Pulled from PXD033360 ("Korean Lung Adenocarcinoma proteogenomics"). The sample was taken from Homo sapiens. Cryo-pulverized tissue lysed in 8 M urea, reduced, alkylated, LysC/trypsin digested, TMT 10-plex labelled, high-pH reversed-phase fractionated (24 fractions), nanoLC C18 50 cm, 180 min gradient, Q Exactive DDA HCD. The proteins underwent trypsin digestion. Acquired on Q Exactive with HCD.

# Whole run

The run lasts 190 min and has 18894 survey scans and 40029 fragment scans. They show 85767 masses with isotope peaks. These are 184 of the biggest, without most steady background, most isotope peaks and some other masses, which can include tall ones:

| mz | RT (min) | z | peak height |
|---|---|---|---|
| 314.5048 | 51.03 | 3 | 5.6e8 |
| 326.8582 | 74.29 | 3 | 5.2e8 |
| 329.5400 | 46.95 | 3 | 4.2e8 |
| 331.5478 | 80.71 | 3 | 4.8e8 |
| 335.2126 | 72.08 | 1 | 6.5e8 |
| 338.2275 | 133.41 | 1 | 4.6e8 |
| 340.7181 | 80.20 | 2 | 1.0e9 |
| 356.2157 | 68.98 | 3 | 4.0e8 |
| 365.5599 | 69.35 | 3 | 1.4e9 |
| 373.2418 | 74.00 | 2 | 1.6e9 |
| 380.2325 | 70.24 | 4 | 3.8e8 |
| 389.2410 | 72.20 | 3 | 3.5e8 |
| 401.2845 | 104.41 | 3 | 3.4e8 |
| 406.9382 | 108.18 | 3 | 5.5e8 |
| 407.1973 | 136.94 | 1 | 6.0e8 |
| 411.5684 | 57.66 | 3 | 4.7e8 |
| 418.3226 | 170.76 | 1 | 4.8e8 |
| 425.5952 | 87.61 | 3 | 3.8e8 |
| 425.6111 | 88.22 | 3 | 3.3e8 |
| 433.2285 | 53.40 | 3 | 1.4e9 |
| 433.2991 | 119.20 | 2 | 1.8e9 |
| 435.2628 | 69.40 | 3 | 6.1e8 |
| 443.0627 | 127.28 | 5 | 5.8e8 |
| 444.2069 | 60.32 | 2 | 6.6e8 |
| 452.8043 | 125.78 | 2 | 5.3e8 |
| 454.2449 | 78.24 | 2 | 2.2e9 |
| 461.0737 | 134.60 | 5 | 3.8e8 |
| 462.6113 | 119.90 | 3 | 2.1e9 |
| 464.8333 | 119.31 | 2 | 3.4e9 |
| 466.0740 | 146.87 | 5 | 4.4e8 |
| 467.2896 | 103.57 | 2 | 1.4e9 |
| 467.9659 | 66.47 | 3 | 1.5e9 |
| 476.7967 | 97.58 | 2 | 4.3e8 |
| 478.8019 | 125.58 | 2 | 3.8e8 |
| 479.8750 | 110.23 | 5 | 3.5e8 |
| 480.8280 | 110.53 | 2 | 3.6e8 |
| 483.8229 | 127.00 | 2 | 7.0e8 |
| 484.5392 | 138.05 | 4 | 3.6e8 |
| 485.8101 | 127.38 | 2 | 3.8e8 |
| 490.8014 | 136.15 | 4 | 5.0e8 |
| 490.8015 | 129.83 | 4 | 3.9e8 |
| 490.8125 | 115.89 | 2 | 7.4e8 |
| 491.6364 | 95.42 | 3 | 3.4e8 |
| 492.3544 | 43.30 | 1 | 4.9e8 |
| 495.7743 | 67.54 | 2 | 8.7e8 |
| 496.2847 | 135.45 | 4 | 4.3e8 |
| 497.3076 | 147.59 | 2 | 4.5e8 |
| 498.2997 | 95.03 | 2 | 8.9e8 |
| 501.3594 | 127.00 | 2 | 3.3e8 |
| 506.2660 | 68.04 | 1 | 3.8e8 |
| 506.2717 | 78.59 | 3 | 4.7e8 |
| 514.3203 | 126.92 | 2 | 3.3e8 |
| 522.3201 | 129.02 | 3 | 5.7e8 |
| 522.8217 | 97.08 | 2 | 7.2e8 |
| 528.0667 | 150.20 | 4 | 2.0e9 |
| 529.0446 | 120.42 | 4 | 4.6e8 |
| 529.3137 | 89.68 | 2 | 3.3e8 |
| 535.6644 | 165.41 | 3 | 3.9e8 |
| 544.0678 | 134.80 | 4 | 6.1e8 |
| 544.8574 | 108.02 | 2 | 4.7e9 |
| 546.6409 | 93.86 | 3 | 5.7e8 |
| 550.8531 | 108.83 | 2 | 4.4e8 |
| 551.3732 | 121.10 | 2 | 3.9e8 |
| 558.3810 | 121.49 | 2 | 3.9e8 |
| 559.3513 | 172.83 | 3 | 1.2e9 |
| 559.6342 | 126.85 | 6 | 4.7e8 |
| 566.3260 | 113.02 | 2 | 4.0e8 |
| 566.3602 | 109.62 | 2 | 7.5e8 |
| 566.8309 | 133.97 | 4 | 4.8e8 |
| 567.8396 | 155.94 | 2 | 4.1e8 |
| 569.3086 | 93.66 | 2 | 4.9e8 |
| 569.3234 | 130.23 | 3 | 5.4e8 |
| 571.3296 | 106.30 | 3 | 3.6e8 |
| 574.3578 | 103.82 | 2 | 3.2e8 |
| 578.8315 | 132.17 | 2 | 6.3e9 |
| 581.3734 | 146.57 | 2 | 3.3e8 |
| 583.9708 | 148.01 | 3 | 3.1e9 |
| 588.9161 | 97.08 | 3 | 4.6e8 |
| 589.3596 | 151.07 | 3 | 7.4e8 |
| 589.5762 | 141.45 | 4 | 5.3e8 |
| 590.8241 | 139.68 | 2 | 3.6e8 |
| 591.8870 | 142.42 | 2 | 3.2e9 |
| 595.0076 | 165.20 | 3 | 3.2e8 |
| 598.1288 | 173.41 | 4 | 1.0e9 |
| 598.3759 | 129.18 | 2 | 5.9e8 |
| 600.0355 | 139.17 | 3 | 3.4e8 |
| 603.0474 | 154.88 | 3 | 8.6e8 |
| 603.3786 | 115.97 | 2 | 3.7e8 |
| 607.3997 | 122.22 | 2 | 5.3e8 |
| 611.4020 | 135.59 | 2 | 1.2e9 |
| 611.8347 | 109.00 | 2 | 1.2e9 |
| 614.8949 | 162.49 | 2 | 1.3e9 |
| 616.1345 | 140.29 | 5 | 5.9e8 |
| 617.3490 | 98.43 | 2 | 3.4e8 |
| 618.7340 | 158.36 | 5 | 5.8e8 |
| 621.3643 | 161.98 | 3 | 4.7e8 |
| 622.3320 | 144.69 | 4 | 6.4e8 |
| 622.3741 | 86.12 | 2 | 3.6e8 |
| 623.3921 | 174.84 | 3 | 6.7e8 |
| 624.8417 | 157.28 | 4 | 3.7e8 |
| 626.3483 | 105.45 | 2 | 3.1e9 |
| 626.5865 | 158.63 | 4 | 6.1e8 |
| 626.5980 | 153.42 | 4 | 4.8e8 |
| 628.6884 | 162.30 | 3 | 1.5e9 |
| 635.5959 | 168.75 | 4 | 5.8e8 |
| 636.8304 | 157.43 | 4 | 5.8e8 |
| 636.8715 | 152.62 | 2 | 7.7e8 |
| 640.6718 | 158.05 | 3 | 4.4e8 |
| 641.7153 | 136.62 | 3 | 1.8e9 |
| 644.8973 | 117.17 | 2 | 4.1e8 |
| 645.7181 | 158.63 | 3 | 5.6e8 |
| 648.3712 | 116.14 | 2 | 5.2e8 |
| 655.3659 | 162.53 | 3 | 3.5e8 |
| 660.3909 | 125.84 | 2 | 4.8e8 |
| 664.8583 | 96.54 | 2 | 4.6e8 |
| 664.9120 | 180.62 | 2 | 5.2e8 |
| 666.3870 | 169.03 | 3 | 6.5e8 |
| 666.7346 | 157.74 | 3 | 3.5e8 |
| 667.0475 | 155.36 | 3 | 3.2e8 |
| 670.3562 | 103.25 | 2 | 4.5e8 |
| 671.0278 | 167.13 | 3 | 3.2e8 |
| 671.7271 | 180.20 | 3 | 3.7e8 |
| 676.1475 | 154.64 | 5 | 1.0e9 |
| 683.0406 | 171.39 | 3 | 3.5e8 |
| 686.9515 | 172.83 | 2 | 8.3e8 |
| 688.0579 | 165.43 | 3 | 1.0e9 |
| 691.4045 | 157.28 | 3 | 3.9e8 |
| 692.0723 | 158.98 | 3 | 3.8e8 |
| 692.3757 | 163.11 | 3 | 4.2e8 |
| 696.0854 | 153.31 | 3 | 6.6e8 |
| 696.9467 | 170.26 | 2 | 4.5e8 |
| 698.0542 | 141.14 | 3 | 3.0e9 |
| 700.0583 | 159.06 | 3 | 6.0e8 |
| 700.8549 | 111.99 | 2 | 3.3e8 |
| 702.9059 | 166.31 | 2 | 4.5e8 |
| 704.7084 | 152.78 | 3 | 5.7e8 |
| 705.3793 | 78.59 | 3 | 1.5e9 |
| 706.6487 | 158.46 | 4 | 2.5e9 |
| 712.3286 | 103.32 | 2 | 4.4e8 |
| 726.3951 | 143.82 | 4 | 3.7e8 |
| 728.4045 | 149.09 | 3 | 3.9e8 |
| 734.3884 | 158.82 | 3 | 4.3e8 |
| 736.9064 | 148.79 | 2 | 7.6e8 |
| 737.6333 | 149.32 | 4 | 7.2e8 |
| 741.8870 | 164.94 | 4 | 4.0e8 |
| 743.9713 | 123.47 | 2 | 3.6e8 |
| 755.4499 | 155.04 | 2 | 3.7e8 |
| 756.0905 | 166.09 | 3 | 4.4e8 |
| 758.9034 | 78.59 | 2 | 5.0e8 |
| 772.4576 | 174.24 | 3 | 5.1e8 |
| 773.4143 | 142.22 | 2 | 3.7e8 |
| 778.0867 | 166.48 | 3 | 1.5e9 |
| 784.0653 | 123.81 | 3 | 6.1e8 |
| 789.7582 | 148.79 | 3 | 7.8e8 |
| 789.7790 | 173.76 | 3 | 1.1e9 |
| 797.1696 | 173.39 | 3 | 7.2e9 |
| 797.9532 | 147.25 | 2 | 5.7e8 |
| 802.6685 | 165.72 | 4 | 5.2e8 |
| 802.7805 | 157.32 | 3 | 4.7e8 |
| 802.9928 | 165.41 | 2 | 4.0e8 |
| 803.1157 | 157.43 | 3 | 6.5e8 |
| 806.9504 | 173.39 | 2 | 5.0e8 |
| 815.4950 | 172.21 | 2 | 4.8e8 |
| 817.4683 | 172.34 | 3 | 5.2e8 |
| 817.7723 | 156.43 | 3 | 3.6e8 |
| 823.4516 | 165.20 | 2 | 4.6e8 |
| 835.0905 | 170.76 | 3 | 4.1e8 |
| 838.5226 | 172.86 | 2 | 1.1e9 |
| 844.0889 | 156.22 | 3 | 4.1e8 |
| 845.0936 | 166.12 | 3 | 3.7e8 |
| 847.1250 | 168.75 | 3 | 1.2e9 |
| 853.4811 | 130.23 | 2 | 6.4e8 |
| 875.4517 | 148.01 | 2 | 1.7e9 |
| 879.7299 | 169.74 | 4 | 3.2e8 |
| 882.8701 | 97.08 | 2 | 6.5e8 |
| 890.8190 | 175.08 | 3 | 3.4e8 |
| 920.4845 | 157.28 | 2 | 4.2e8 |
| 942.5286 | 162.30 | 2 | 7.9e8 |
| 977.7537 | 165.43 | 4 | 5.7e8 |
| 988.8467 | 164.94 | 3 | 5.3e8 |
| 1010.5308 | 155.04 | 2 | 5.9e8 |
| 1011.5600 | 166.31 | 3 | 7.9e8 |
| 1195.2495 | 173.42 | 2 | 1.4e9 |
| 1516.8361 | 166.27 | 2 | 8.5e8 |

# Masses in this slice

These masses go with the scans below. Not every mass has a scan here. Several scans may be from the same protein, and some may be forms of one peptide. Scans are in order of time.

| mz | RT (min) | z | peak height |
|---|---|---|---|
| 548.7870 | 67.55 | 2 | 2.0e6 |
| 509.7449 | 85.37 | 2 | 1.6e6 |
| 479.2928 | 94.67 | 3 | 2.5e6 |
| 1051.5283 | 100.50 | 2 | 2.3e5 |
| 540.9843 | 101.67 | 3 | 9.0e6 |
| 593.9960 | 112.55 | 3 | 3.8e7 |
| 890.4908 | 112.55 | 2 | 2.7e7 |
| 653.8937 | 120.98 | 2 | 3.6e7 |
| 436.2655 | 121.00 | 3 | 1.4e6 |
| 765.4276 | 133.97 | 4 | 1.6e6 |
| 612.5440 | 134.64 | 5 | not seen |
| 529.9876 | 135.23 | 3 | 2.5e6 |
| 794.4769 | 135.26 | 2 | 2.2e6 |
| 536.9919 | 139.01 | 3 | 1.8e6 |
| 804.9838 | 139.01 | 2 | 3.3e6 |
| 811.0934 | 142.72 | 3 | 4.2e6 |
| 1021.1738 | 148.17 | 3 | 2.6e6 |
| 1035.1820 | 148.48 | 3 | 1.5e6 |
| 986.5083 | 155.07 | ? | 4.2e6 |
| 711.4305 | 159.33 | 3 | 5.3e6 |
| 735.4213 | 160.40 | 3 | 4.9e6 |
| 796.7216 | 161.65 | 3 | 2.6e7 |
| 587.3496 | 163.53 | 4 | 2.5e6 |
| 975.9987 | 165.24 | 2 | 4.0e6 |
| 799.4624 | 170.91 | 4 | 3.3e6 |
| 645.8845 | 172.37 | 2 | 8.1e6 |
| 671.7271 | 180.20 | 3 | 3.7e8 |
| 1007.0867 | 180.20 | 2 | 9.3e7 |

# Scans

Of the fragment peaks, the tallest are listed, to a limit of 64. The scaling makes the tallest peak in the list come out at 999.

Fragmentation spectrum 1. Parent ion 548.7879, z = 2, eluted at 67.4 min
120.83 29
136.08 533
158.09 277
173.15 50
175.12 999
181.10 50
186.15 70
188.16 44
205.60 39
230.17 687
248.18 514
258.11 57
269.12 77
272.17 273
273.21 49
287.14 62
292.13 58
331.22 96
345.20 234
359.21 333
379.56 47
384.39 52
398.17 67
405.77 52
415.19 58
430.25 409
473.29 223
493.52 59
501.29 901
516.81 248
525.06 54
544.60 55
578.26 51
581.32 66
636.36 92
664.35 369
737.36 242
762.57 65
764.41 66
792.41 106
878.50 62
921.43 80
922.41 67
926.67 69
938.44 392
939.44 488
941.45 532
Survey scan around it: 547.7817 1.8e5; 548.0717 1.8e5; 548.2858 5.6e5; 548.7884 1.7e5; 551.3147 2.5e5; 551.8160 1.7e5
Candidate: unidentified

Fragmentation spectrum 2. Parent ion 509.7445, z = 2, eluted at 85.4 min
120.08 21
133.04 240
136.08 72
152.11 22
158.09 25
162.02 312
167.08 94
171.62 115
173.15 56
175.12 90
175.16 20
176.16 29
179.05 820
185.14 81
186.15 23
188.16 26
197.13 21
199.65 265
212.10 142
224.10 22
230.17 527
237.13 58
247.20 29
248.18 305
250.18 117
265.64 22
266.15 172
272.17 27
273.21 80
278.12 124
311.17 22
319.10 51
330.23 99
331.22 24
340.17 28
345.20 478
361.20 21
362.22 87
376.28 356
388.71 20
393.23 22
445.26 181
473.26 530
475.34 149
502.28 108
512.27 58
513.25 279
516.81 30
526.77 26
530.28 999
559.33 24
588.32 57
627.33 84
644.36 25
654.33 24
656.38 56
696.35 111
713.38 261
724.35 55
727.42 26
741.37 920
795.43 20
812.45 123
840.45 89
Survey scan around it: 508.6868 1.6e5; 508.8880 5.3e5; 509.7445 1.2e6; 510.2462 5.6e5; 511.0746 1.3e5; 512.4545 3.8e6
Candidate: (+229.16)-DQGPNVC(+57.02)
Reliability: confident, 99%
From: Periostin (POSTN, Q15063)
Peaks accounted for: 133.04 is immonium C(cam), 179.05 is y1, 212.10 is int. PN, 230.17 is tag ion, 278.12 is y2, 311.17 is int. PNV, 345.20 is b1, 445.26 is a2, 473.26 is b2, 502.28 is a3, 512.27 is b3-H2O, 513.25 is b3-NH3, 530.28 is b3, 627.33 is b4, 713.38 is a5, 724.35 is b5-NH3, 741.37 is b5, 812.45 is a6, 840.45 is b6

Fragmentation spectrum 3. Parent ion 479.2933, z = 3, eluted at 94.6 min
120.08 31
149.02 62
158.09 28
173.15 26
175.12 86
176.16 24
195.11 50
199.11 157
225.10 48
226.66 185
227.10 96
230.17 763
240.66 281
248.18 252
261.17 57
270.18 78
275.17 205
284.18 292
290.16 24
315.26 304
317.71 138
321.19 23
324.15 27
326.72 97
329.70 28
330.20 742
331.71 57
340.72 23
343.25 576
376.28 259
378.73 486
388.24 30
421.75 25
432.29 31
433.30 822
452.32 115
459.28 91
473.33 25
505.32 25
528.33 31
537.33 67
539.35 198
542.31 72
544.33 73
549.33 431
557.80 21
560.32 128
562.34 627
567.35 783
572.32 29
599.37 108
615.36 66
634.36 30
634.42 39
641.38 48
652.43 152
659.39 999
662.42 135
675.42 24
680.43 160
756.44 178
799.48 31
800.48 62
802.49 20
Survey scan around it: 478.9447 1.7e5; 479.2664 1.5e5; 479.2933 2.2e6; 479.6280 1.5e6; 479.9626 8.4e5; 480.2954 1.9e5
Candidate: (+229.16)-IHSLPPEGK(+229.16)
Reliability: confident, 99%
From: Cytochrome c oxidase subunit 8A, mitochondrial (COX8A, P10176)
Peaks accounted for: 195.11 is int. PP, 199.11 is int. PE-CO, 225.10 is int. HS, 227.10 is int. PE, 230.17 is tag ion, 240.66 is b2^2, 275.17 is b3-H2O^2, 284.18 is b3^2, 315.26 is a1, 321.19 is y4-H2O^2, 324.15 is int. PPE, 330.20 is y4^2, 331.71 is b4-H2O^2, 340.72 is b4^2, 343.25 is b1, 376.28 is y1, 378.73 is y5^2, 433.30 is y2, 452.32 is a2, 539.35 is a3, 544.33 is y3-H2O, 549.33 is b3-H2O, 562.34 is y3, 567.35 is b3, 641.38 is y4-H2O, 652.43 is a4, 659.39 is y4, 662.42 is b4-H2O, 680.43 is b4, 756.44 is y5

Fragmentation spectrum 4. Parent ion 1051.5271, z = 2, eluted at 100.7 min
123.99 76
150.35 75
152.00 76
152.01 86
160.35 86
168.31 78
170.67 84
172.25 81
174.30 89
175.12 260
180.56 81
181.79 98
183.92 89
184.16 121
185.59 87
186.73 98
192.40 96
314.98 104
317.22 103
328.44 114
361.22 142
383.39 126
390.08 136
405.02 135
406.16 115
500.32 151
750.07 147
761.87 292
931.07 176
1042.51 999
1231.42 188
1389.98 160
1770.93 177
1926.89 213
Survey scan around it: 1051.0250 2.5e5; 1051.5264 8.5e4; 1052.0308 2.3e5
Candidate: none found

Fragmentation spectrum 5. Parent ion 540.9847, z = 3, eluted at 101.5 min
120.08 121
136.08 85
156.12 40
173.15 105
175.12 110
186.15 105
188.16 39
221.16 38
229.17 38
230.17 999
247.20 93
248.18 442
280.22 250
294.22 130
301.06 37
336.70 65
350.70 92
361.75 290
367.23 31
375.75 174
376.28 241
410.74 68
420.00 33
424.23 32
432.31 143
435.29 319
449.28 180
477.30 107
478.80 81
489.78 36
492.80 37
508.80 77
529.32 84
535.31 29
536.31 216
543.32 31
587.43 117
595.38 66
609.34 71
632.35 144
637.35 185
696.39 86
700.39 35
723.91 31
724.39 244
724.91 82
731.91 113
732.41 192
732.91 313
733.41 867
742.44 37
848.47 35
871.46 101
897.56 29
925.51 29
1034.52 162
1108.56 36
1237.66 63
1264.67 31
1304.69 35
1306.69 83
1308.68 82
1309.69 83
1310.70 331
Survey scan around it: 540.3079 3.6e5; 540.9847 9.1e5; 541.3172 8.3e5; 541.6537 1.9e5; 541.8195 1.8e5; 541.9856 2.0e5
Candidate: (+229.16)-K(+229.16)YFSTC(+57.02)K(+229.16)
Reliability: confident, 99%
From: Periostin (POSTN, Q15063)
Peaks accounted for: 120.08 is immonium F, 136.08 is immonium Y, 230.17 is tag ion, 294.22 is b1^2, 375.75 is b2^2, 376.28 is y1, 449.28 is b3^2, 492.80 is b4^2, 535.31 is precursor-NH3^3, 536.31 is y2, 543.32 is b5^2, 587.43 is b1, 637.35 is y3, 724.39 is y4, 871.46 is y5, 897.56 is b3, 1034.52 is y6

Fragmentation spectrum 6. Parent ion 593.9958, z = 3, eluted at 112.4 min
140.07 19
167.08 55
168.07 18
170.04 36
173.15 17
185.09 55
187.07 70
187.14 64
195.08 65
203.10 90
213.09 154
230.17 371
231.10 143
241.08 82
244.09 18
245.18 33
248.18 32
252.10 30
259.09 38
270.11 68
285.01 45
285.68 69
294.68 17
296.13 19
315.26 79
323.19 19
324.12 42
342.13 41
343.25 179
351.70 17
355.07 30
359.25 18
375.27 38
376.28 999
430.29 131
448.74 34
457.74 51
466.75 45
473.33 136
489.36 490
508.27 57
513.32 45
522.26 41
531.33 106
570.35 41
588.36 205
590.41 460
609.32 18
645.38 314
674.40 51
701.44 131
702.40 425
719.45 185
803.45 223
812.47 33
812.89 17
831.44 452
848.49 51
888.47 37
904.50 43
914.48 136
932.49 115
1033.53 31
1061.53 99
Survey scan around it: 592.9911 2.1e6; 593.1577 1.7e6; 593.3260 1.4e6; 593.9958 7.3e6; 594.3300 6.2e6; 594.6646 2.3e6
Candidate: (+229.16)-ISTGGGETEETLK(+229.16)
Reliability: confident, 99%
From: Periostin (POSTN, Q15063)
Peaks accounted for: 187.07 is int. GE, 203.10 is int. ET-CO, 213.09 is int. ET-H2O, 230.17 is tag ion, 231.10 is int. ET, 241.08 is int. EE-H2O, 244.09 is int. GGE, 245.18 is y2^2, 259.09 is int. EE, 315.26 is a1, 343.25 is b1, 359.25 is y1-NH3, 376.28 is y1, 430.29 is b2, 489.36 is y2, 513.32 is b3-H2O, 531.33 is b3, 570.35 is b4-H2O, 588.36 is b4, 590.41 is y3, 645.38 is b5, 674.40 is a6, 701.44 is y4-H2O, 702.40 is b6, 719.45 is y4, 803.45 is a7, 831.44 is b7, 848.49 is y5, 904.50 is a8, 914.48 is b8-H2O, 932.49 is b8, 1033.53 is a9, 1061.53 is b9

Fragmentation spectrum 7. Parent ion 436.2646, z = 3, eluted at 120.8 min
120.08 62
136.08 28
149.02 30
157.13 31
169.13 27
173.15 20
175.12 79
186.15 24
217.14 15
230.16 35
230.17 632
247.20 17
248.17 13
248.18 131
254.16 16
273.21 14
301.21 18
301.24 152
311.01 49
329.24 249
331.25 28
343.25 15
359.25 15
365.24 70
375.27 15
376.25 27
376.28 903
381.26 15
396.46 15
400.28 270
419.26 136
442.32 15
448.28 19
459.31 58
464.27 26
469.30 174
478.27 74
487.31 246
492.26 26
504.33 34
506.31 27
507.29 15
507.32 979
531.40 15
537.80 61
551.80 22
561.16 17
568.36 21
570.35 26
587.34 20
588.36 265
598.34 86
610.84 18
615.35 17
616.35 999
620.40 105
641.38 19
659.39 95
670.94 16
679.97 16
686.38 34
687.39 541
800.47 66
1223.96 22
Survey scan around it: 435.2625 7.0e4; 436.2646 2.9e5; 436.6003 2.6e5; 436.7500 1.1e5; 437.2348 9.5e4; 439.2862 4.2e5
Candidate: (+229.16)-VASEALMK(+229.16)
Reliability: confident, 99%
From: Periostin (POSTN, Q15063)
Peaks accounted for: 230.17 is tag ion, 254.16 is y2^2, 301.24 is a1, 329.24 is b1, 359.25 is y1-NH3, 376.28 is y1, 400.28 is b2, 459.31 is a3, 469.30 is b3-H2O, 487.31 is b3, 507.32 is y2, 588.36 is a4, 598.34 is b4-H2O, 616.35 is b4, 620.40 is y3, 659.39 is a5, 687.39 is b5, 800.47 is b6

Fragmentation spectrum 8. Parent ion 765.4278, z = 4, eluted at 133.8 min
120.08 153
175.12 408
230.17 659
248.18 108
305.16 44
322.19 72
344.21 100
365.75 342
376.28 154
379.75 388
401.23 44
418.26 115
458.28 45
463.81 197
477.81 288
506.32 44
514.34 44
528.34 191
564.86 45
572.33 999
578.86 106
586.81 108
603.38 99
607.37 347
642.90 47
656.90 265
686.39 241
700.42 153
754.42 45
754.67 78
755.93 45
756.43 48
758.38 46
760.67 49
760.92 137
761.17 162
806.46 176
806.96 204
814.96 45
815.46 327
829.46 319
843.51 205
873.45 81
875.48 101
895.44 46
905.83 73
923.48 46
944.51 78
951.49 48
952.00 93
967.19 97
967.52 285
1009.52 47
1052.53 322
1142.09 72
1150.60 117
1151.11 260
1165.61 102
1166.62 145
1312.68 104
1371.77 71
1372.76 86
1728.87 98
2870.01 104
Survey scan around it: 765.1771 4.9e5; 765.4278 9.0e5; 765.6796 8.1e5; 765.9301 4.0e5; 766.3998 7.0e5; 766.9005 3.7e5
Candidate: (+229.16)-NGK(+229.16)PVTTGVSETVFLPREDHLFR via the M+1 peak
Reliability: confident, 99%
From: HLA class II histocompatibility antigen, DR alpha chain (HLA-DRA, P01903)
Peaks accounted for: 120.08 is immonium F, 175.12 is y1, 230.17 is tag ion, 305.16 is y2-NH3, 322.19 is y2, 344.21 is b1, 379.75 is b3^2, 401.23 is b2, 477.81 is b5^2, 528.34 is b6^2, 572.33 is y4, 578.86 is b7^2, 607.37 is b8^2, 656.90 is b9^2, 700.42 is b10^2, 755.93 is b11-H2O^2, 756.43 is b11-H2O^2 isotope, 760.67 is precursor-H2O^4, 760.92 is precursor-NH3^4, 761.17 is precursor-NH3^4 isotope, 806.46 is b12-H2O^2, 806.96 is b12-H2O^2 isotope, 815.46 is b12^2, 829.46 is b19^3, 873.45 is y14^2, 951.49 is y16^2, 952.00 is y16^2 isotope, 1142.09 is y20-NH3^2, 1150.60 is y20^2, 1151.11 is y20^2 isotope, 1165.61 is y9-NH3, 1166.62 is y9-NH3 isotope, 1312.68 is y10-NH3, 1728.87 is y14-NH3

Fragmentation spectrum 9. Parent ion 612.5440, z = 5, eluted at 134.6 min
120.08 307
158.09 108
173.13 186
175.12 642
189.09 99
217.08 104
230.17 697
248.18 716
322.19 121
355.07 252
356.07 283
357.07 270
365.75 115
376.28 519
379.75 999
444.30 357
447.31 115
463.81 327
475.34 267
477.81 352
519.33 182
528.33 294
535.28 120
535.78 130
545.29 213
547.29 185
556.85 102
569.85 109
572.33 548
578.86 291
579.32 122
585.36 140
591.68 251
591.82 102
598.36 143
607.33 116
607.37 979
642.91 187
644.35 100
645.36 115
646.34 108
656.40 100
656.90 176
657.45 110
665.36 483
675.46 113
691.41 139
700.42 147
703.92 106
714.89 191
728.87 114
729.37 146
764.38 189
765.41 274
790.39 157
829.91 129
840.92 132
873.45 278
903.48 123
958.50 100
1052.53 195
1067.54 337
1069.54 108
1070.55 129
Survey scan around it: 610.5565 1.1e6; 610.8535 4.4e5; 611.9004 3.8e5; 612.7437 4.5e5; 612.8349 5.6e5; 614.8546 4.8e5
Candidate: (+229.16)-NGK(+229.16)PVTTGVSETVFLPREDHLFR via the M+1 peak
Reliability: confident, 99%
From: HLA class II histocompatibility antigen, DR alpha chain (HLA-DRA, P01903)
Peaks accounted for: 120.08 is immonium F, 158.09 is y1-NH3, 175.12 is y1, 189.09 is int. SE-CO, 217.08 is int. SE, 230.17 is tag ion, 322.19 is y2, 379.75 is b3^2, 477.81 is b5^2, 519.33 is b6-H2O^2, 528.33 is b6^2, 535.28 is y8^2, 535.78 is y8^2 isotope, 569.85 is b7-H2O^2, 572.33 is y4, 578.86 is b7^2, 591.82 is y9^2, 598.36 is b8-H2O^2, 607.37 is b8^2, 656.90 is b9^2, 665.36 is y10^2, 691.41 is b10-H2O^2, 700.42 is b10^2, 714.89 is y11^2, 765.41 is y12^2, 873.45 is y14^2, 1069.54 is y8, 1070.55 is y8 isotope

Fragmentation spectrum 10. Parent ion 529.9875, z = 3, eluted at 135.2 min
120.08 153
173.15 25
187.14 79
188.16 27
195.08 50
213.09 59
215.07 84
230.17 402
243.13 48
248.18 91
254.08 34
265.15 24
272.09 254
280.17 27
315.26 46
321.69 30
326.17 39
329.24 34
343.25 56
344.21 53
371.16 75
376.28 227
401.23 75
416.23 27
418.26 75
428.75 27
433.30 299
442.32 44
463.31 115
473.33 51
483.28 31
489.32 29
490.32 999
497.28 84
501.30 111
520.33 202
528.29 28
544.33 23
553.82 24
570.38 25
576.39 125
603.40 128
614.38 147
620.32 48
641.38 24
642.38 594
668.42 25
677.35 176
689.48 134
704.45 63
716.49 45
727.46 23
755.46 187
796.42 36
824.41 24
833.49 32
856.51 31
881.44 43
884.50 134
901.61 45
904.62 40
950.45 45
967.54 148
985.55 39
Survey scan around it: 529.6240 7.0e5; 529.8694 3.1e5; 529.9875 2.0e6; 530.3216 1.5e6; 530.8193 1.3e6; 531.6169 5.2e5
Candidate: (+229.16)-NGQILETIGGK(+229.16)
Reliability: confident, 99%
From: Periostin (POSTN, Q15063)
Peaks accounted for: 230.17 is tag ion, 243.13 is int. LE, 344.21 is b1, 376.28 is y1, 401.23 is b2, 433.30 is y2, 490.32 is y3, 501.30 is a3, 603.40 is y4, 614.38 is a4, 642.38 is b4, 704.45 is y5, 727.46 is a5, 755.46 is b5, 833.49 is y6, 856.51 is a6, 884.50 is b6, 967.54 is b7-H2O, 985.55 is b7

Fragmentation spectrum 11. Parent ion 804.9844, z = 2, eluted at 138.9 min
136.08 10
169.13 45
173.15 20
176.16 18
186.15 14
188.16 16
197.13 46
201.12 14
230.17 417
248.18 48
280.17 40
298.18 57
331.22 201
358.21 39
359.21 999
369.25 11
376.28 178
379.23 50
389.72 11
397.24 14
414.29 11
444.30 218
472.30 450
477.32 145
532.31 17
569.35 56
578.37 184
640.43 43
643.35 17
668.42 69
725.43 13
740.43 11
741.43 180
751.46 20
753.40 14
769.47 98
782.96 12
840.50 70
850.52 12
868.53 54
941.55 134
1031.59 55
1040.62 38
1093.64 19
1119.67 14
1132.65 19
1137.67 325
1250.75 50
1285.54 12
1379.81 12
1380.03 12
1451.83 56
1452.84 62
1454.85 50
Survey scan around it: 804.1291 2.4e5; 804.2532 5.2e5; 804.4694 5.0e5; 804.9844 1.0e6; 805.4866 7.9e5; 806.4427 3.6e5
Candidate: (+229.16)-EIPVTVYTTK(+229.16)
Reliability: confident, 99%
From: Periostin (POSTN, Q15063)
Peaks accounted for: 136.08 is immonium Y, 169.13 is int. PV-CO, 197.13 is int. PV, 201.12 is int. VT, 230.17 is tag ion, 280.17 is int. PVT-H2O, 298.18 is int. PVT, 331.22 is a1, 359.21 is b1, 376.28 is y1, 397.24 is int. PVTV, 444.30 is a2, 472.30 is b2, 477.32 is y2, 569.35 is b3, 578.37 is y3, 640.43 is a4, 668.42 is b4, 741.43 is y4, 751.46 is b5-H2O, 769.47 is b5, 840.50 is y5, 850.52 is b6-H2O, 868.53 is b6, 941.55 is y6, 1031.59 is b7, 1040.62 is y7, 1132.65 is b8, 1137.67 is y8, 1250.75 is y9

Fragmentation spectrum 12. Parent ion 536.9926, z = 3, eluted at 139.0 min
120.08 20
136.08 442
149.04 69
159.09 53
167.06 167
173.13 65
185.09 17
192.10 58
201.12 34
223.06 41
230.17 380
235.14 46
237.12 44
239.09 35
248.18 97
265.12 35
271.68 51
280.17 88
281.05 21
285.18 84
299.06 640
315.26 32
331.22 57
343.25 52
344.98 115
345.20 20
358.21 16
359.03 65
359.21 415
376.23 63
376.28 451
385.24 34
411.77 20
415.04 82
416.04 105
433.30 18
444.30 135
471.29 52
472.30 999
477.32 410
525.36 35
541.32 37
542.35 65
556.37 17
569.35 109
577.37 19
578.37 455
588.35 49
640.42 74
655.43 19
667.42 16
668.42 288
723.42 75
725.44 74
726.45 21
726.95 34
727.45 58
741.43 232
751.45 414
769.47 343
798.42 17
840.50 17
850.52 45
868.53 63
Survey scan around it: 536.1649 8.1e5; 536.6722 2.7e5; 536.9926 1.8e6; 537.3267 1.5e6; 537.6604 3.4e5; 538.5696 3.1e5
Same neutral mass as scan 11, at another charge and at about the same time. The peaks in common include that scan's b4, b5, b6, y1, y2, y3, y4 and y5.
Candidate: (+229.16)-EIPVTVYTTK(+229.16)
Reliability: confident, 99%
From: Periostin (POSTN, Q15063)
Peaks accounted for: 136.08 is immonium Y, 173.13 is int. VT-CO, 201.12 is int. VT, 230.17 is tag ion, 237.12 is int. YT-CO, 265.12 is int. YT, 331.22 is a1, 359.21 is b1, 376.28 is y1, 444.30 is a2, 472.30 is b2, 477.32 is y2, 569.35 is b3, 578.37 is y3, 640.42 is a4, 668.42 is b4, 723.42 is y4-H2O, 741.43 is y4, 751.45 is b5-H2O, 769.47 is b5, 840.50 is y5, 850.52 is b6-H2O, 868.53 is b6

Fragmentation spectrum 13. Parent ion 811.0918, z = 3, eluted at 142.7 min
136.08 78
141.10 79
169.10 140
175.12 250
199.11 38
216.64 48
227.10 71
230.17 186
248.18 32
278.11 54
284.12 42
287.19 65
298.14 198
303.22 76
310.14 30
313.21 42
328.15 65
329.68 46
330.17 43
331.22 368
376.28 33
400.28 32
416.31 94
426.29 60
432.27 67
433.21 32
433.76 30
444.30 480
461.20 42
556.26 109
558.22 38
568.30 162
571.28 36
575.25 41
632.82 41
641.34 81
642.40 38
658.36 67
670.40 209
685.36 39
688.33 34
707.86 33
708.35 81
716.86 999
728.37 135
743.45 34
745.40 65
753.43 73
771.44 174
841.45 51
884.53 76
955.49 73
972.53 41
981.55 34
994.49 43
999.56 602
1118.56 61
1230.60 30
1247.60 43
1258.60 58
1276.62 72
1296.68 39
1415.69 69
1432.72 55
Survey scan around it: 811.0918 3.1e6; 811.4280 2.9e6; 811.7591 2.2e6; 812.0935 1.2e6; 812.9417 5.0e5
Candidate: (+229.16)-TLPETLDPAEYNISPETRR
Reliability: confident, 98%
From: NADH dehydrogenase [ubiquinone] 1 beta subcomplex subunit 4 (NDUFB4, O95168)
Peaks accounted for: 136.08 is immonium Y, 141.10 is int. PA-CO, 169.10 is int. PA, 175.12 is y1, 199.11 is int. PE-CO, 216.64 is y3^2, 227.10 is int. PE, 230.17 is tag ion, 278.11 is int. YN, 284.12 is int. DPA, 298.14 is int. PAE, 303.22 is a1, 310.14 is int. PET-H2O, 313.21 is y2-H2O, 328.15 is int. PET, 329.68 is y5^2, 330.17 is int. TLD, 331.22 is b1, 416.31 is a2, 426.29 is b2-H2O, 432.27 is y3, 444.30 is b2, 461.20 is int. PAEY, 556.26 is int. PETLD, 568.30 is y9^2, 575.25 is int. PAEYN, 632.82 is y10^2, 641.34 is y5-NH3, 642.40 is a4, 658.36 is y5, 670.40 is b4, 688.33 is int. PAEYNI, 707.86 is y12-H2O^2, 708.35 is y12-NH3^2, 716.86 is y12^2, 728.37 is y6-NH3, 743.45 is a5, 745.40 is y6, 753.43 is b5-H2O, 771.44 is b5, 841.45 is y7-NH3, 884.53 is b6, 955.49 is y8-NH3, 972.53 is y8, 981.55 is b7-H2O, 994.49 is y17^2, 999.56 is b7, 1118.56 is y9-NH3, 1247.60 is y10-NH3, 1296.68 is b10, 1415.69 is y12-NH3, 1432.72 is y12

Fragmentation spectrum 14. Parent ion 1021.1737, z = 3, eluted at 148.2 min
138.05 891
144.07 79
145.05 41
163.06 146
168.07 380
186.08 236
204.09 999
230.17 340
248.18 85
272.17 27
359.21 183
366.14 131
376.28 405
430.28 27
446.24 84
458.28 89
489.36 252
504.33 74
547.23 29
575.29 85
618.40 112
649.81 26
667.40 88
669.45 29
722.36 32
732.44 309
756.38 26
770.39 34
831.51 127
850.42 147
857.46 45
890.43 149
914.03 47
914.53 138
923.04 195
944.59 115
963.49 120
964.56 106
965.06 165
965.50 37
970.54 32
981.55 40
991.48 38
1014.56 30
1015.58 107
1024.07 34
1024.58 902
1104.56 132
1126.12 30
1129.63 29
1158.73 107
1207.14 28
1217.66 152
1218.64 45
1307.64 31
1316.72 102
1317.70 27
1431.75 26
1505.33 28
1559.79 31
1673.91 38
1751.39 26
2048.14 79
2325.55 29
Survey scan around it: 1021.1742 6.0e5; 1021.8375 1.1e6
Candidate: (+229.16)-EVN(+1216.42)DTLLVNELK(+229.16)
Reliability: fairly confident, 90%
From: Periostin (POSTN, Q15063)
Peaks accounted for: 138.05 is HexNAc fragment oxonium, 144.07 is HexNAc fragment oxonium, 168.07 is HexNAc-2H2O oxonium, 186.08 is HexNAc-H2O oxonium, 204.09 is HexNAc oxonium, 230.17 is tag ion, 359.21 is b1, 366.14 is HexHexNAc oxonium, 376.28 is y1, 430.28 is a2, 458.28 is b2, 489.36 is y2, 618.40 is y3, 732.44 is y4, 770.39 is b5-H2O, 831.51 is y5, 923.04 is Y0^2, 944.59 is y6, 1014.56 is b7, 1024.58 is Y1^2, 1126.12 is Y2^2, 1158.73 is y8, 1207.14 is Y3^2, 2048.14 is Y1

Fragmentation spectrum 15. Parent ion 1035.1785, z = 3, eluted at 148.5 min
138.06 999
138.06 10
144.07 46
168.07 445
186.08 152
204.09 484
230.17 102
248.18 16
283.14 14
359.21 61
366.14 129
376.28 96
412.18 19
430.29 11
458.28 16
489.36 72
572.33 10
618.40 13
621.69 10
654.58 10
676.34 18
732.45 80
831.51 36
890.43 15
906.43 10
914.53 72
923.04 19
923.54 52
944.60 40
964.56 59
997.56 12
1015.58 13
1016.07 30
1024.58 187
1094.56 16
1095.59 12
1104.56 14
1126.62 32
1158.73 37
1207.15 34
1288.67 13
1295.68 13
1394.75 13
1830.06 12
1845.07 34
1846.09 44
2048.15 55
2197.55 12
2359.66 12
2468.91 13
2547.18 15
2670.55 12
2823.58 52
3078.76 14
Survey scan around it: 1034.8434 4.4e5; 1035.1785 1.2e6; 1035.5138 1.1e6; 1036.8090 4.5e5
Candidate: (+229.16)-EVN(+1257.45)DTLLVNELK(+229.16) via the M+1 peak
Reliability: fairly confident, 90%
From: Periostin (POSTN, Q15063)
Peaks accounted for: 138.06 is HexNAc fragment oxonium, 144.07 is HexNAc fragment oxonium, 168.07 is HexNAc-2H2O oxonium, 186.08 is HexNAc-H2O oxonium, 204.09 is HexNAc oxonium, 230.17 is tag ion, 359.21 is b1, 366.14 is HexHexNAc oxonium, 376.28 is y1, 430.29 is a2, 458.28 is b2, 489.36 is y2, 572.33 is b3, 618.40 is y3, 732.45 is y4, 831.51 is y5, 923.04 is Y0^2, 923.54 is Y0^2 isotope, 944.60 is y6, 1024.58 is Y1^2, 1158.73 is y8, 1207.15 is Y3^2, 1845.07 is Y0, 1846.09 is Y0 isotope, 2048.15 is Y1

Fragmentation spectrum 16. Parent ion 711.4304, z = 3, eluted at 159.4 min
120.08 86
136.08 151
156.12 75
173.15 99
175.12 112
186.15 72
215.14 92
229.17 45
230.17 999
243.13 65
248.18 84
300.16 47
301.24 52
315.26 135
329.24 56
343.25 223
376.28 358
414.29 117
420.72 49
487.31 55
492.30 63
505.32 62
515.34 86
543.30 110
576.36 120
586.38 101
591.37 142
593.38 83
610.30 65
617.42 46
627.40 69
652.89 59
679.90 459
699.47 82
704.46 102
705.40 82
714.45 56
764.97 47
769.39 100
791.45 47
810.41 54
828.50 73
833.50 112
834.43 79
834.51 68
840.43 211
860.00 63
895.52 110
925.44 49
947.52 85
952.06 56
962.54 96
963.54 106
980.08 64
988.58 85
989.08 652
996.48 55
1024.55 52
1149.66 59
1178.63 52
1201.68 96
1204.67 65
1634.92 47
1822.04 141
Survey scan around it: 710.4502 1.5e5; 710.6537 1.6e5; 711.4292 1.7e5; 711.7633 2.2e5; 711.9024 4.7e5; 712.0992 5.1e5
Candidate: (+229.16)-LATALQ(+0.98)K(+229.16)LEEAEK(+229.16)
Reliability: confident, 99%
From: Tropomyosin alpha-1 chain (TPM1, P09493) (or a close relative)
Peaks accounted for: 230.17 is tag ion, 315.26 is a1, 343.25 is b1, 376.28 is y1, 414.29 is b2, 487.31 is y2-H2O, 505.32 is y2, 515.34 is b3, 576.36 is y3, 586.38 is b4, 593.38 is b7^2, 652.89 is y7^2, 699.47 is b5, 705.40 is y4, 714.45 is b9^2, 828.50 is b6, 860.00 is y11^2, 895.52 is y12^2, 947.52 is y6

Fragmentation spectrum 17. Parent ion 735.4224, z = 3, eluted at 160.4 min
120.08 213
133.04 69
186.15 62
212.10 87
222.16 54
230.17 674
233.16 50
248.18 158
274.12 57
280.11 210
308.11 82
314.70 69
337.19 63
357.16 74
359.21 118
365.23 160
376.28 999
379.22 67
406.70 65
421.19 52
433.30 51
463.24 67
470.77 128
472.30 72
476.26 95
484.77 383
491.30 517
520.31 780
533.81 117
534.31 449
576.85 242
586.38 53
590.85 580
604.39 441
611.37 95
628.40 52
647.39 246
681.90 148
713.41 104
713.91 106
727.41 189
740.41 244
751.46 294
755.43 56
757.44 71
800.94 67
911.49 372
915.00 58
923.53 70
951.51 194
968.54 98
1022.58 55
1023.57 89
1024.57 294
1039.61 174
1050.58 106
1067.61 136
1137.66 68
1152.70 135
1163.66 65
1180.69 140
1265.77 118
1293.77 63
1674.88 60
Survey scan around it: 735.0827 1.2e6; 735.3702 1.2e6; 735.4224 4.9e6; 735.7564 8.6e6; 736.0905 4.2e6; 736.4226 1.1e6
Candidate: (+229.16)-ELREPNVLIC(+57.02)FIDK(+229.16)
Reliability: confident, 99%
From: HLA class II histocompatibility antigen, DR alpha chain (HLA-DRA, P01903)
Peaks accounted for: 120.08 is immonium F, 133.04 is immonium C(cam), 212.10 is int. PN, 230.17 is tag ion, 274.12 is int. IC(+57.02), 280.11 is int. C(+57.02)F-CO, 308.11 is int. C(+57.02)F, 314.70 is b3^2, 359.21 is b1, 376.28 is y1, 379.22 is b4^2, 421.19 is int. IC(+57.02)F, 472.30 is b2, 476.26 is b6-NH3^2, 484.77 is b6^2, 491.30 is y2, 534.31 is b7^2, 586.38 is y3-H2O, 590.85 is b8^2, 604.39 is y3, 611.37 is b3-NH3, 628.40 is b3, 647.39 is b9^2, 727.41 is b10^2, 740.41 is b4-NH3, 751.46 is y4, 757.44 is b4, 800.94 is b11^2, 911.49 is y5, 915.00 is b13^2, 923.53 is y13^2, 951.51 is b6-NH3, 968.54 is b6, 1024.57 is y6, 1039.61 is a7, 1050.58 is b7-NH3, 1067.61 is b7, 1137.66 is y7, 1152.70 is a8, 1163.66 is b8-NH3, 1180.69 is b8, 1265.77 is a9, 1293.77 is b9

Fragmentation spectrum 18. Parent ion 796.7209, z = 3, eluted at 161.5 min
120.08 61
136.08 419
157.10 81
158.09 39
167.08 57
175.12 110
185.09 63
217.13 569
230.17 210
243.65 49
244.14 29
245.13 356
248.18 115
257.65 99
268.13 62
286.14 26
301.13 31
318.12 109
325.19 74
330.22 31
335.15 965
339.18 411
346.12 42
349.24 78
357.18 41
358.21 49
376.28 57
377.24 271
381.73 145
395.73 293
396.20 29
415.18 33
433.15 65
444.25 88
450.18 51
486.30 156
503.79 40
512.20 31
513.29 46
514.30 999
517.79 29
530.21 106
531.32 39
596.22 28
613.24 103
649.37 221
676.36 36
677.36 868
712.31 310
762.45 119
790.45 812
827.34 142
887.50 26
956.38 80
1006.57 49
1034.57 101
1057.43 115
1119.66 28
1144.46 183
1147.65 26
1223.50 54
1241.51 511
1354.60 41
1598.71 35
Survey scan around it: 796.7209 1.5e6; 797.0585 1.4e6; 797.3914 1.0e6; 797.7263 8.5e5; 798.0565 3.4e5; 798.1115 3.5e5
Candidate: (+229.16)-FHYLPFLPSTEDVYDC(+57.02)R
Reliability: confident, 99%
From: HLA class II histocompatibility antigen, DR alpha chain (HLA-DRA, P01903)
Peaks accounted for: 120.08 is immonium F, 136.08 is immonium Y, 157.10 is int. PS-CO, 158.09 is y1-NH3, 167.08 is int. PS-H2O, 175.12 is y1, 185.09 is int. PS, 217.13 is int. PF-CO, 230.17 is tag ion, 245.13 is int. PF, 257.65 is b2^2, 268.13 is int. PST-H2O, 286.14 is int. PST, 301.13 is int. HY, 318.12 is y2-NH3, 335.15 is y2, 339.18 is b3^2, 346.12 is int. TED, 349.24 is a1, 358.21 is int. LPF, 377.24 is b1, 395.73 is b4^2, 415.18 is int. PSTE, 433.15 is y3-NH3, 444.25 is b5^2, 450.18 is y3, 486.30 is a2, 514.30 is b2, 517.79 is b6^2, 530.21 is int. PSTED, 596.22 is y4-NH3, 613.24 is y4, 649.37 is a3, 677.36 is b3, 712.31 is y5, 762.45 is a4, 790.45 is b4, 827.34 is y6, 887.50 is b5, 956.38 is y7, 1006.57 is a6, 1034.57 is b6, 1057.43 is y8, 1119.66 is a7, 1144.46 is y9, 1147.65 is b7, 1223.50 is y10-H2O, 1241.51 is y10, 1354.60 is y11, 1598.71 is y13

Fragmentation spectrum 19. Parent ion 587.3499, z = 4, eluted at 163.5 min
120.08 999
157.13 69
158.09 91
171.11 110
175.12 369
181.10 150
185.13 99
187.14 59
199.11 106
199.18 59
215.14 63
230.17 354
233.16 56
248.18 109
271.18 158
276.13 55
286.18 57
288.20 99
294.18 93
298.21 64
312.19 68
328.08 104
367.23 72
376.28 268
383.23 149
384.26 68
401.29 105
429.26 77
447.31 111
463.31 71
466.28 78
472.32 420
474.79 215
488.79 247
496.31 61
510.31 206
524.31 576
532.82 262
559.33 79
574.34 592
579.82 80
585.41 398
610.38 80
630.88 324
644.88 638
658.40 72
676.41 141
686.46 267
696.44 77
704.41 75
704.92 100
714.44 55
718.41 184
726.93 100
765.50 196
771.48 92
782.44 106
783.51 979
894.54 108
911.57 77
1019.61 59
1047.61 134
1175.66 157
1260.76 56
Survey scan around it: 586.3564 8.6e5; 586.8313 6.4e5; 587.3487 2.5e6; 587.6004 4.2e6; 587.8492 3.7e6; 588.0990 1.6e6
Candidate: (+229.16)-HGRLPWAQLFQPTIALLR
Reliability: confident, 99%
From: Glutathione hydrolase 5 proenzyme (GGT5, P36269)
Peaks accounted for: 120.08 is immonium F, 157.13 is int. IA-CO, 158.09 is y1-NH3, 171.11 is int. PT-CO, 175.12 is y1, 181.10 is int. PT-H2O, 185.13 is int. IA, 187.14 is int. TI-CO, 199.11 is int. PT, 215.14 is int. TI, 230.17 is tag ion, 271.18 is y2-NH3, 276.13 is int. FQ, 286.18 is int. TIA, 288.20 is y2, 294.18 is int. PTI-H2O, 298.21 is int. IAL, 312.19 is int. PTI, 367.23 is b1, 383.23 is int. PTIA, 384.26 is y3-NH3, 401.29 is y3, 472.32 is y4, 488.79 is b6^2, 496.31 is int. PTIAL, 524.31 is b7^2, 579.82 is b8-NH3^2, 585.41 is y5, 644.88 is b9^2, 676.41 is b4-NH3, 686.46 is y6, 718.41 is b10^2, 765.50 is y7-H2O, 782.44 is b11^2, 783.51 is y7, 894.54 is y8-NH3, 911.57 is y8, 1019.61 is a7, 1047.61 is b7, 1175.66 is b8

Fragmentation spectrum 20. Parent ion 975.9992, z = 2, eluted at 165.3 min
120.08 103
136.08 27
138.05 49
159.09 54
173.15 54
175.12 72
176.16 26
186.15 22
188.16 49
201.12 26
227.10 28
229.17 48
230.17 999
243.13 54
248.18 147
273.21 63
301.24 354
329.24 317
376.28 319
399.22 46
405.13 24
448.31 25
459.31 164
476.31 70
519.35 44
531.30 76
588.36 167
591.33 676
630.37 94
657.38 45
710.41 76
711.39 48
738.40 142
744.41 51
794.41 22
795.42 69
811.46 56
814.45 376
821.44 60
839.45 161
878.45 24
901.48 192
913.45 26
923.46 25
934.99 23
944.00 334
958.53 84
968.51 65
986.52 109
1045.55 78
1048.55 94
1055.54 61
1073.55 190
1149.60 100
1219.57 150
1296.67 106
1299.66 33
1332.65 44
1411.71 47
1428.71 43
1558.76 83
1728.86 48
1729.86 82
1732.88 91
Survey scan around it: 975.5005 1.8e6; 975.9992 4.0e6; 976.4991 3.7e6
Candidate: (+229.16)-VFDFTFSPEEM(+15.99)K(+229.16)
Reliability: confident, 99%
From: Aldo-keto reductase family 1 member A1 (AKR1A1, P14550)
Peaks accounted for: 120.08 is immonium F, 230.17 is tag ion, 301.24 is a1, 329.24 is b1, 376.28 is y1, 448.31 is a2, 459.31 is y2-CH4SO, 476.31 is b2, 588.36 is y3-CH4SO, 591.33 is b3, 710.41 is a4, 738.40 is b4, 811.46 is a5, 814.45 is y5-CH4SO, 821.44 is b5-H2O, 839.45 is b5, 878.45 is y5, 901.48 is y6-CH4SO, 944.00 is precursor-CH4SO^2, 958.53 is a6, 968.51 is b6-H2O, 986.52 is b6, 1045.55 is a7, 1048.55 is y7-CH4SO, 1055.54 is b7-H2O, 1073.55 is b7, 1149.60 is y8-CH4SO, 1296.67 is y9-CH4SO, 1558.76 is y11-CH4SO

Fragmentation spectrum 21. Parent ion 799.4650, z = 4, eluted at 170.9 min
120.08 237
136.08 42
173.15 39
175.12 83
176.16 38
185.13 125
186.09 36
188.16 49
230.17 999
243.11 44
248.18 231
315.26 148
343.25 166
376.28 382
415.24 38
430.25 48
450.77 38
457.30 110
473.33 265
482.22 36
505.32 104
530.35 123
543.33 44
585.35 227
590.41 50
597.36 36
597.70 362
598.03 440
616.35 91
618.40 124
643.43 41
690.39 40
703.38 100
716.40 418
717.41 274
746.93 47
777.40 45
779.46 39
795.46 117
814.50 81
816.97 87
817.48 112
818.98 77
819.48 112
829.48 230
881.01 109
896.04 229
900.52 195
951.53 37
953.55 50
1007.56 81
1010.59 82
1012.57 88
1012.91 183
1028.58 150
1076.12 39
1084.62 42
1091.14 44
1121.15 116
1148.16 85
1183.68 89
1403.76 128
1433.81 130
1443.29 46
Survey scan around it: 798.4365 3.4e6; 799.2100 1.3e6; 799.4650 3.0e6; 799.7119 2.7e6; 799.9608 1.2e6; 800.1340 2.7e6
Candidate: (+229.16)-INAGMLAQFIDK(+229.16)PVC(+57.02)FVGRLEK(+229.16) via the M+1 peak
Reliability: fairly confident, 90%
From: Replication protein A 14 kDa subunit (RPA3, P35244)
Peaks accounted for: 120.08 is immonium F, 185.13 is int. LA, 186.09 is int. NA, 230.17 is tag ion, 243.11 is int. NAG, 315.26 is a1, 343.25 is b1, 376.28 is y1, 457.30 is b2, 505.32 is y2, 585.35 is b4, 597.70 is y11^3, 598.03 is y11^3 isotope, 618.40 is y3, 716.40 is b5, 717.41 is y10^2, 814.50 is y5-NH3, 829.48 is b6, 881.01 is b12^2, 896.04 is y11^2, 900.52 is b7, 953.55 is y12^2, 1028.58 is b8, 1403.76 is b11, 1433.81 is y10

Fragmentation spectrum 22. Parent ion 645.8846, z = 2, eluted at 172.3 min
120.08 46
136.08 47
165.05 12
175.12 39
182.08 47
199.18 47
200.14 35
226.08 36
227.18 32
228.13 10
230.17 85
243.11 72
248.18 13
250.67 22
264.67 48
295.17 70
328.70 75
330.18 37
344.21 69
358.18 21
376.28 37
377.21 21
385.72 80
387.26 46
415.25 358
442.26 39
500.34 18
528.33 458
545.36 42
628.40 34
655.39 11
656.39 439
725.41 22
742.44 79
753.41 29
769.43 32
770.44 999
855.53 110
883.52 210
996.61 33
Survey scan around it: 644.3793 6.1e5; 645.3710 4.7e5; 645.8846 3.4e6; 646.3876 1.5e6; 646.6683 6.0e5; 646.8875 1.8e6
Candidate: (+229.16)-NALQNIILY
Reliability: confident, 99%
From: Periostin (POSTN, Q15063)
Peaks accounted for: 136.08 is immonium Y, 182.08 is y1, 199.18 is int. II-CO, 200.14 is int. NI-CO, 227.18 is int. II, 228.13 is int. NI, 230.17 is tag ion, 243.11 is int. QN, 295.17 is y2, 344.21 is b1, 387.26 is a2, 415.25 is b2, 500.34 is a3, 528.33 is b3, 628.40 is a4, 656.39 is b4, 742.44 is a5, 753.41 is b5-NH3, 770.44 is b5, 855.53 is a6, 883.52 is b6, 996.61 is b7

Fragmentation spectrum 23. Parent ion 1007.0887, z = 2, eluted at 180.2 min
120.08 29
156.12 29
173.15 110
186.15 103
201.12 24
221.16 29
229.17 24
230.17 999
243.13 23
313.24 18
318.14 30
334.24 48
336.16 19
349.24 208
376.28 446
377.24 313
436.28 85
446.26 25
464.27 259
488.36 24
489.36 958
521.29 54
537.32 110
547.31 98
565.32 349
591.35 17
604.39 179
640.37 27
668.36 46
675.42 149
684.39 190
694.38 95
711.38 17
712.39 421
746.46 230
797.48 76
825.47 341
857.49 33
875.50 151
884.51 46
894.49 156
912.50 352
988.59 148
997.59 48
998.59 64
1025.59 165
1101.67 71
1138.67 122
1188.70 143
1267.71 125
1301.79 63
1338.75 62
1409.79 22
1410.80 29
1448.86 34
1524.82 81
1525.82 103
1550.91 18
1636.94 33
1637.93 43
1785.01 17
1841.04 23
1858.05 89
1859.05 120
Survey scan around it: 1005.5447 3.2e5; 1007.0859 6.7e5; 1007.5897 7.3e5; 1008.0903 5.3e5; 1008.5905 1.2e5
Candidate: (+229.16)-FSTFLSLLEAADLK(+229.16)
Reliability: confident, 99%
From: Periostin (POSTN, Q15063)
Peaks accounted for: 120.08 is immonium F, 201.12 is int. LS, 230.17 is tag ion, 243.13 is int. LE, 318.14 is int. STF-H2O, 336.16 is int. STF, 349.24 is a1, 376.28 is y1, 377.24 is b1, 436.28 is a2, 446.26 is b2-H2O, 464.27 is b2, 489.36 is y2, 537.32 is a3, 547.31 is b3-H2O, 565.32 is b3, 604.39 is y3, 675.42 is y4, 684.39 is a4, 694.38 is b4-H2O, 712.39 is b4, 746.46 is y5, 797.48 is a5, 825.47 is b5, 857.49 is y6-H2O, 875.50 is y6, 884.51 is a6, 894.49 is b6-H2O, 912.50 is b6, 988.59 is y7, 997.59 is a7, 1025.59 is b7, 1101.67 is y8, 1138.67 is b8, 1188.70 is y9, 1267.71 is b9, 1301.79 is y10, 1338.75 is b10, 1409.79 is b11, 1410.80 is b11 isotope, 1448.86 is y11, 1524.82 is b12, 1525.82 is b12 isotope, 1636.94 is y13, 1637.93 is y13 isotope

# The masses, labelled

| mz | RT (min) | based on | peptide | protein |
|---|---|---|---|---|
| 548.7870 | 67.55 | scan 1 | not assigned | - |
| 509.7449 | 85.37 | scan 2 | (+229.16)-DQGPNVC(+57.02) | POSTN |
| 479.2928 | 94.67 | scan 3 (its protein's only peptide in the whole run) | (+229.16)-IHSLPPEGK(+229.16) | COX8A (rests on one peptide) |
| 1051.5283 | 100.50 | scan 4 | not assigned | - |
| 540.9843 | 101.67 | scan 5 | (+229.16)-K(+229.16)YFSTC(+57.02)K(+229.16) | POSTN |
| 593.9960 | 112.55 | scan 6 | (+229.16)-ISTGGGETEETLK(+229.16) | POSTN |
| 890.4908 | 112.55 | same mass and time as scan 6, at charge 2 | (+229.16)-ISTGGGETEETLK(+229.16) | POSTN |
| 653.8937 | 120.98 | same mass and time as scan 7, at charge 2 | (+229.16)-VASEALMK(+229.16) | POSTN |
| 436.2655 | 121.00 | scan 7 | (+229.16)-VASEALMK(+229.16) | POSTN |
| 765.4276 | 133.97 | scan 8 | (+229.16)-NGK(+229.16)PVTTGVSETVFLPREDHLFR via the M+1 peak | HLA-DRA |
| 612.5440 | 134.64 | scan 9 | (+229.16)-NGK(+229.16)PVTTGVSETVFLPREDHLFR via the M+1 peak | HLA-DRA |
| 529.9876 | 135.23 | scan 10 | (+229.16)-NGQILETIGGK(+229.16) | POSTN |
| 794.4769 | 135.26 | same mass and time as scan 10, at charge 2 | (+229.16)-NGQILETIGGK(+229.16) | POSTN |
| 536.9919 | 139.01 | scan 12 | (+229.16)-EIPVTVYTTK(+229.16) | POSTN |
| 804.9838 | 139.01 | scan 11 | (+229.16)-EIPVTVYTTK(+229.16) | POSTN |
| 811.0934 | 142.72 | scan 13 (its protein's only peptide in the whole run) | (+229.16)-TLPETLDPAEYNISPETRR | NDUFB4 (rests on one peptide) |
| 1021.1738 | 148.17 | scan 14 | (+229.16)-EVN(+1216.42)DTLLVNELK(+229.16) | POSTN |
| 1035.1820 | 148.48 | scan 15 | (+229.16)-EVN(+1257.45)DTLLVNELK(+229.16) via the M+1 peak | POSTN |
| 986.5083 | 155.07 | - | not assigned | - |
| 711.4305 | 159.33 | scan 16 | (+229.16)-LATALQ(+0.98)K(+229.16)LEEAEK(+229.16) | TPM1 (or a close relative) |
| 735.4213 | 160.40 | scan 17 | (+229.16)-ELREPNVLIC(+57.02)FIDK(+229.16) | HLA-DRA |
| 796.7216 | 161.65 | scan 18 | (+229.16)-FHYLPFLPSTEDVYDC(+57.02)R | HLA-DRA |
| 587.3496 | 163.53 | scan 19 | (+229.16)-HGRLPWAQLFQPTIALLR | GGT5 |
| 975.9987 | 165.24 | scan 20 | (+229.16)-VFDFTFSPEEM(+15.99)K(+229.16) | AKR1A1 |
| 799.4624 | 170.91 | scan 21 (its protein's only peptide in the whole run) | (+229.16)-INAGMLAQFIDK(+229.16)PVC(+57.02)FVGRLEK(+229.16) via the M+1 peak | RPA3 (rests on one peptide) |
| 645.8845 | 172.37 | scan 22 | (+229.16)-NALQNIILY | POSTN |
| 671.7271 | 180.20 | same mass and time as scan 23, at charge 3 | (+229.16)-FSTFLSLLEAADLK(+229.16) | POSTN |
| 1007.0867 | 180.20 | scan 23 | (+229.16)-FSTFLSLLEAADLK(+229.16) | POSTN |

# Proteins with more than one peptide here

- Scans 2, 5, 6, 7, 10, 11, 12, 14, 15, 22 and 23: 9 peptides of Periostin (POSTN, Q15063). These scans cover residues 38-44, 55-61, 295-302, 445-455, 509-522, 557-565, 597-608, 663-672 and 765-777 of its 836 residues.
- Scans 8, 9, 17 and 18: 3 peptides of HLA class II histocompatibility antigen, DR alpha chain (HLA-DRA, P01903). These scans cover residues 123-136, 149-171 and 173-189 of its 254 residues.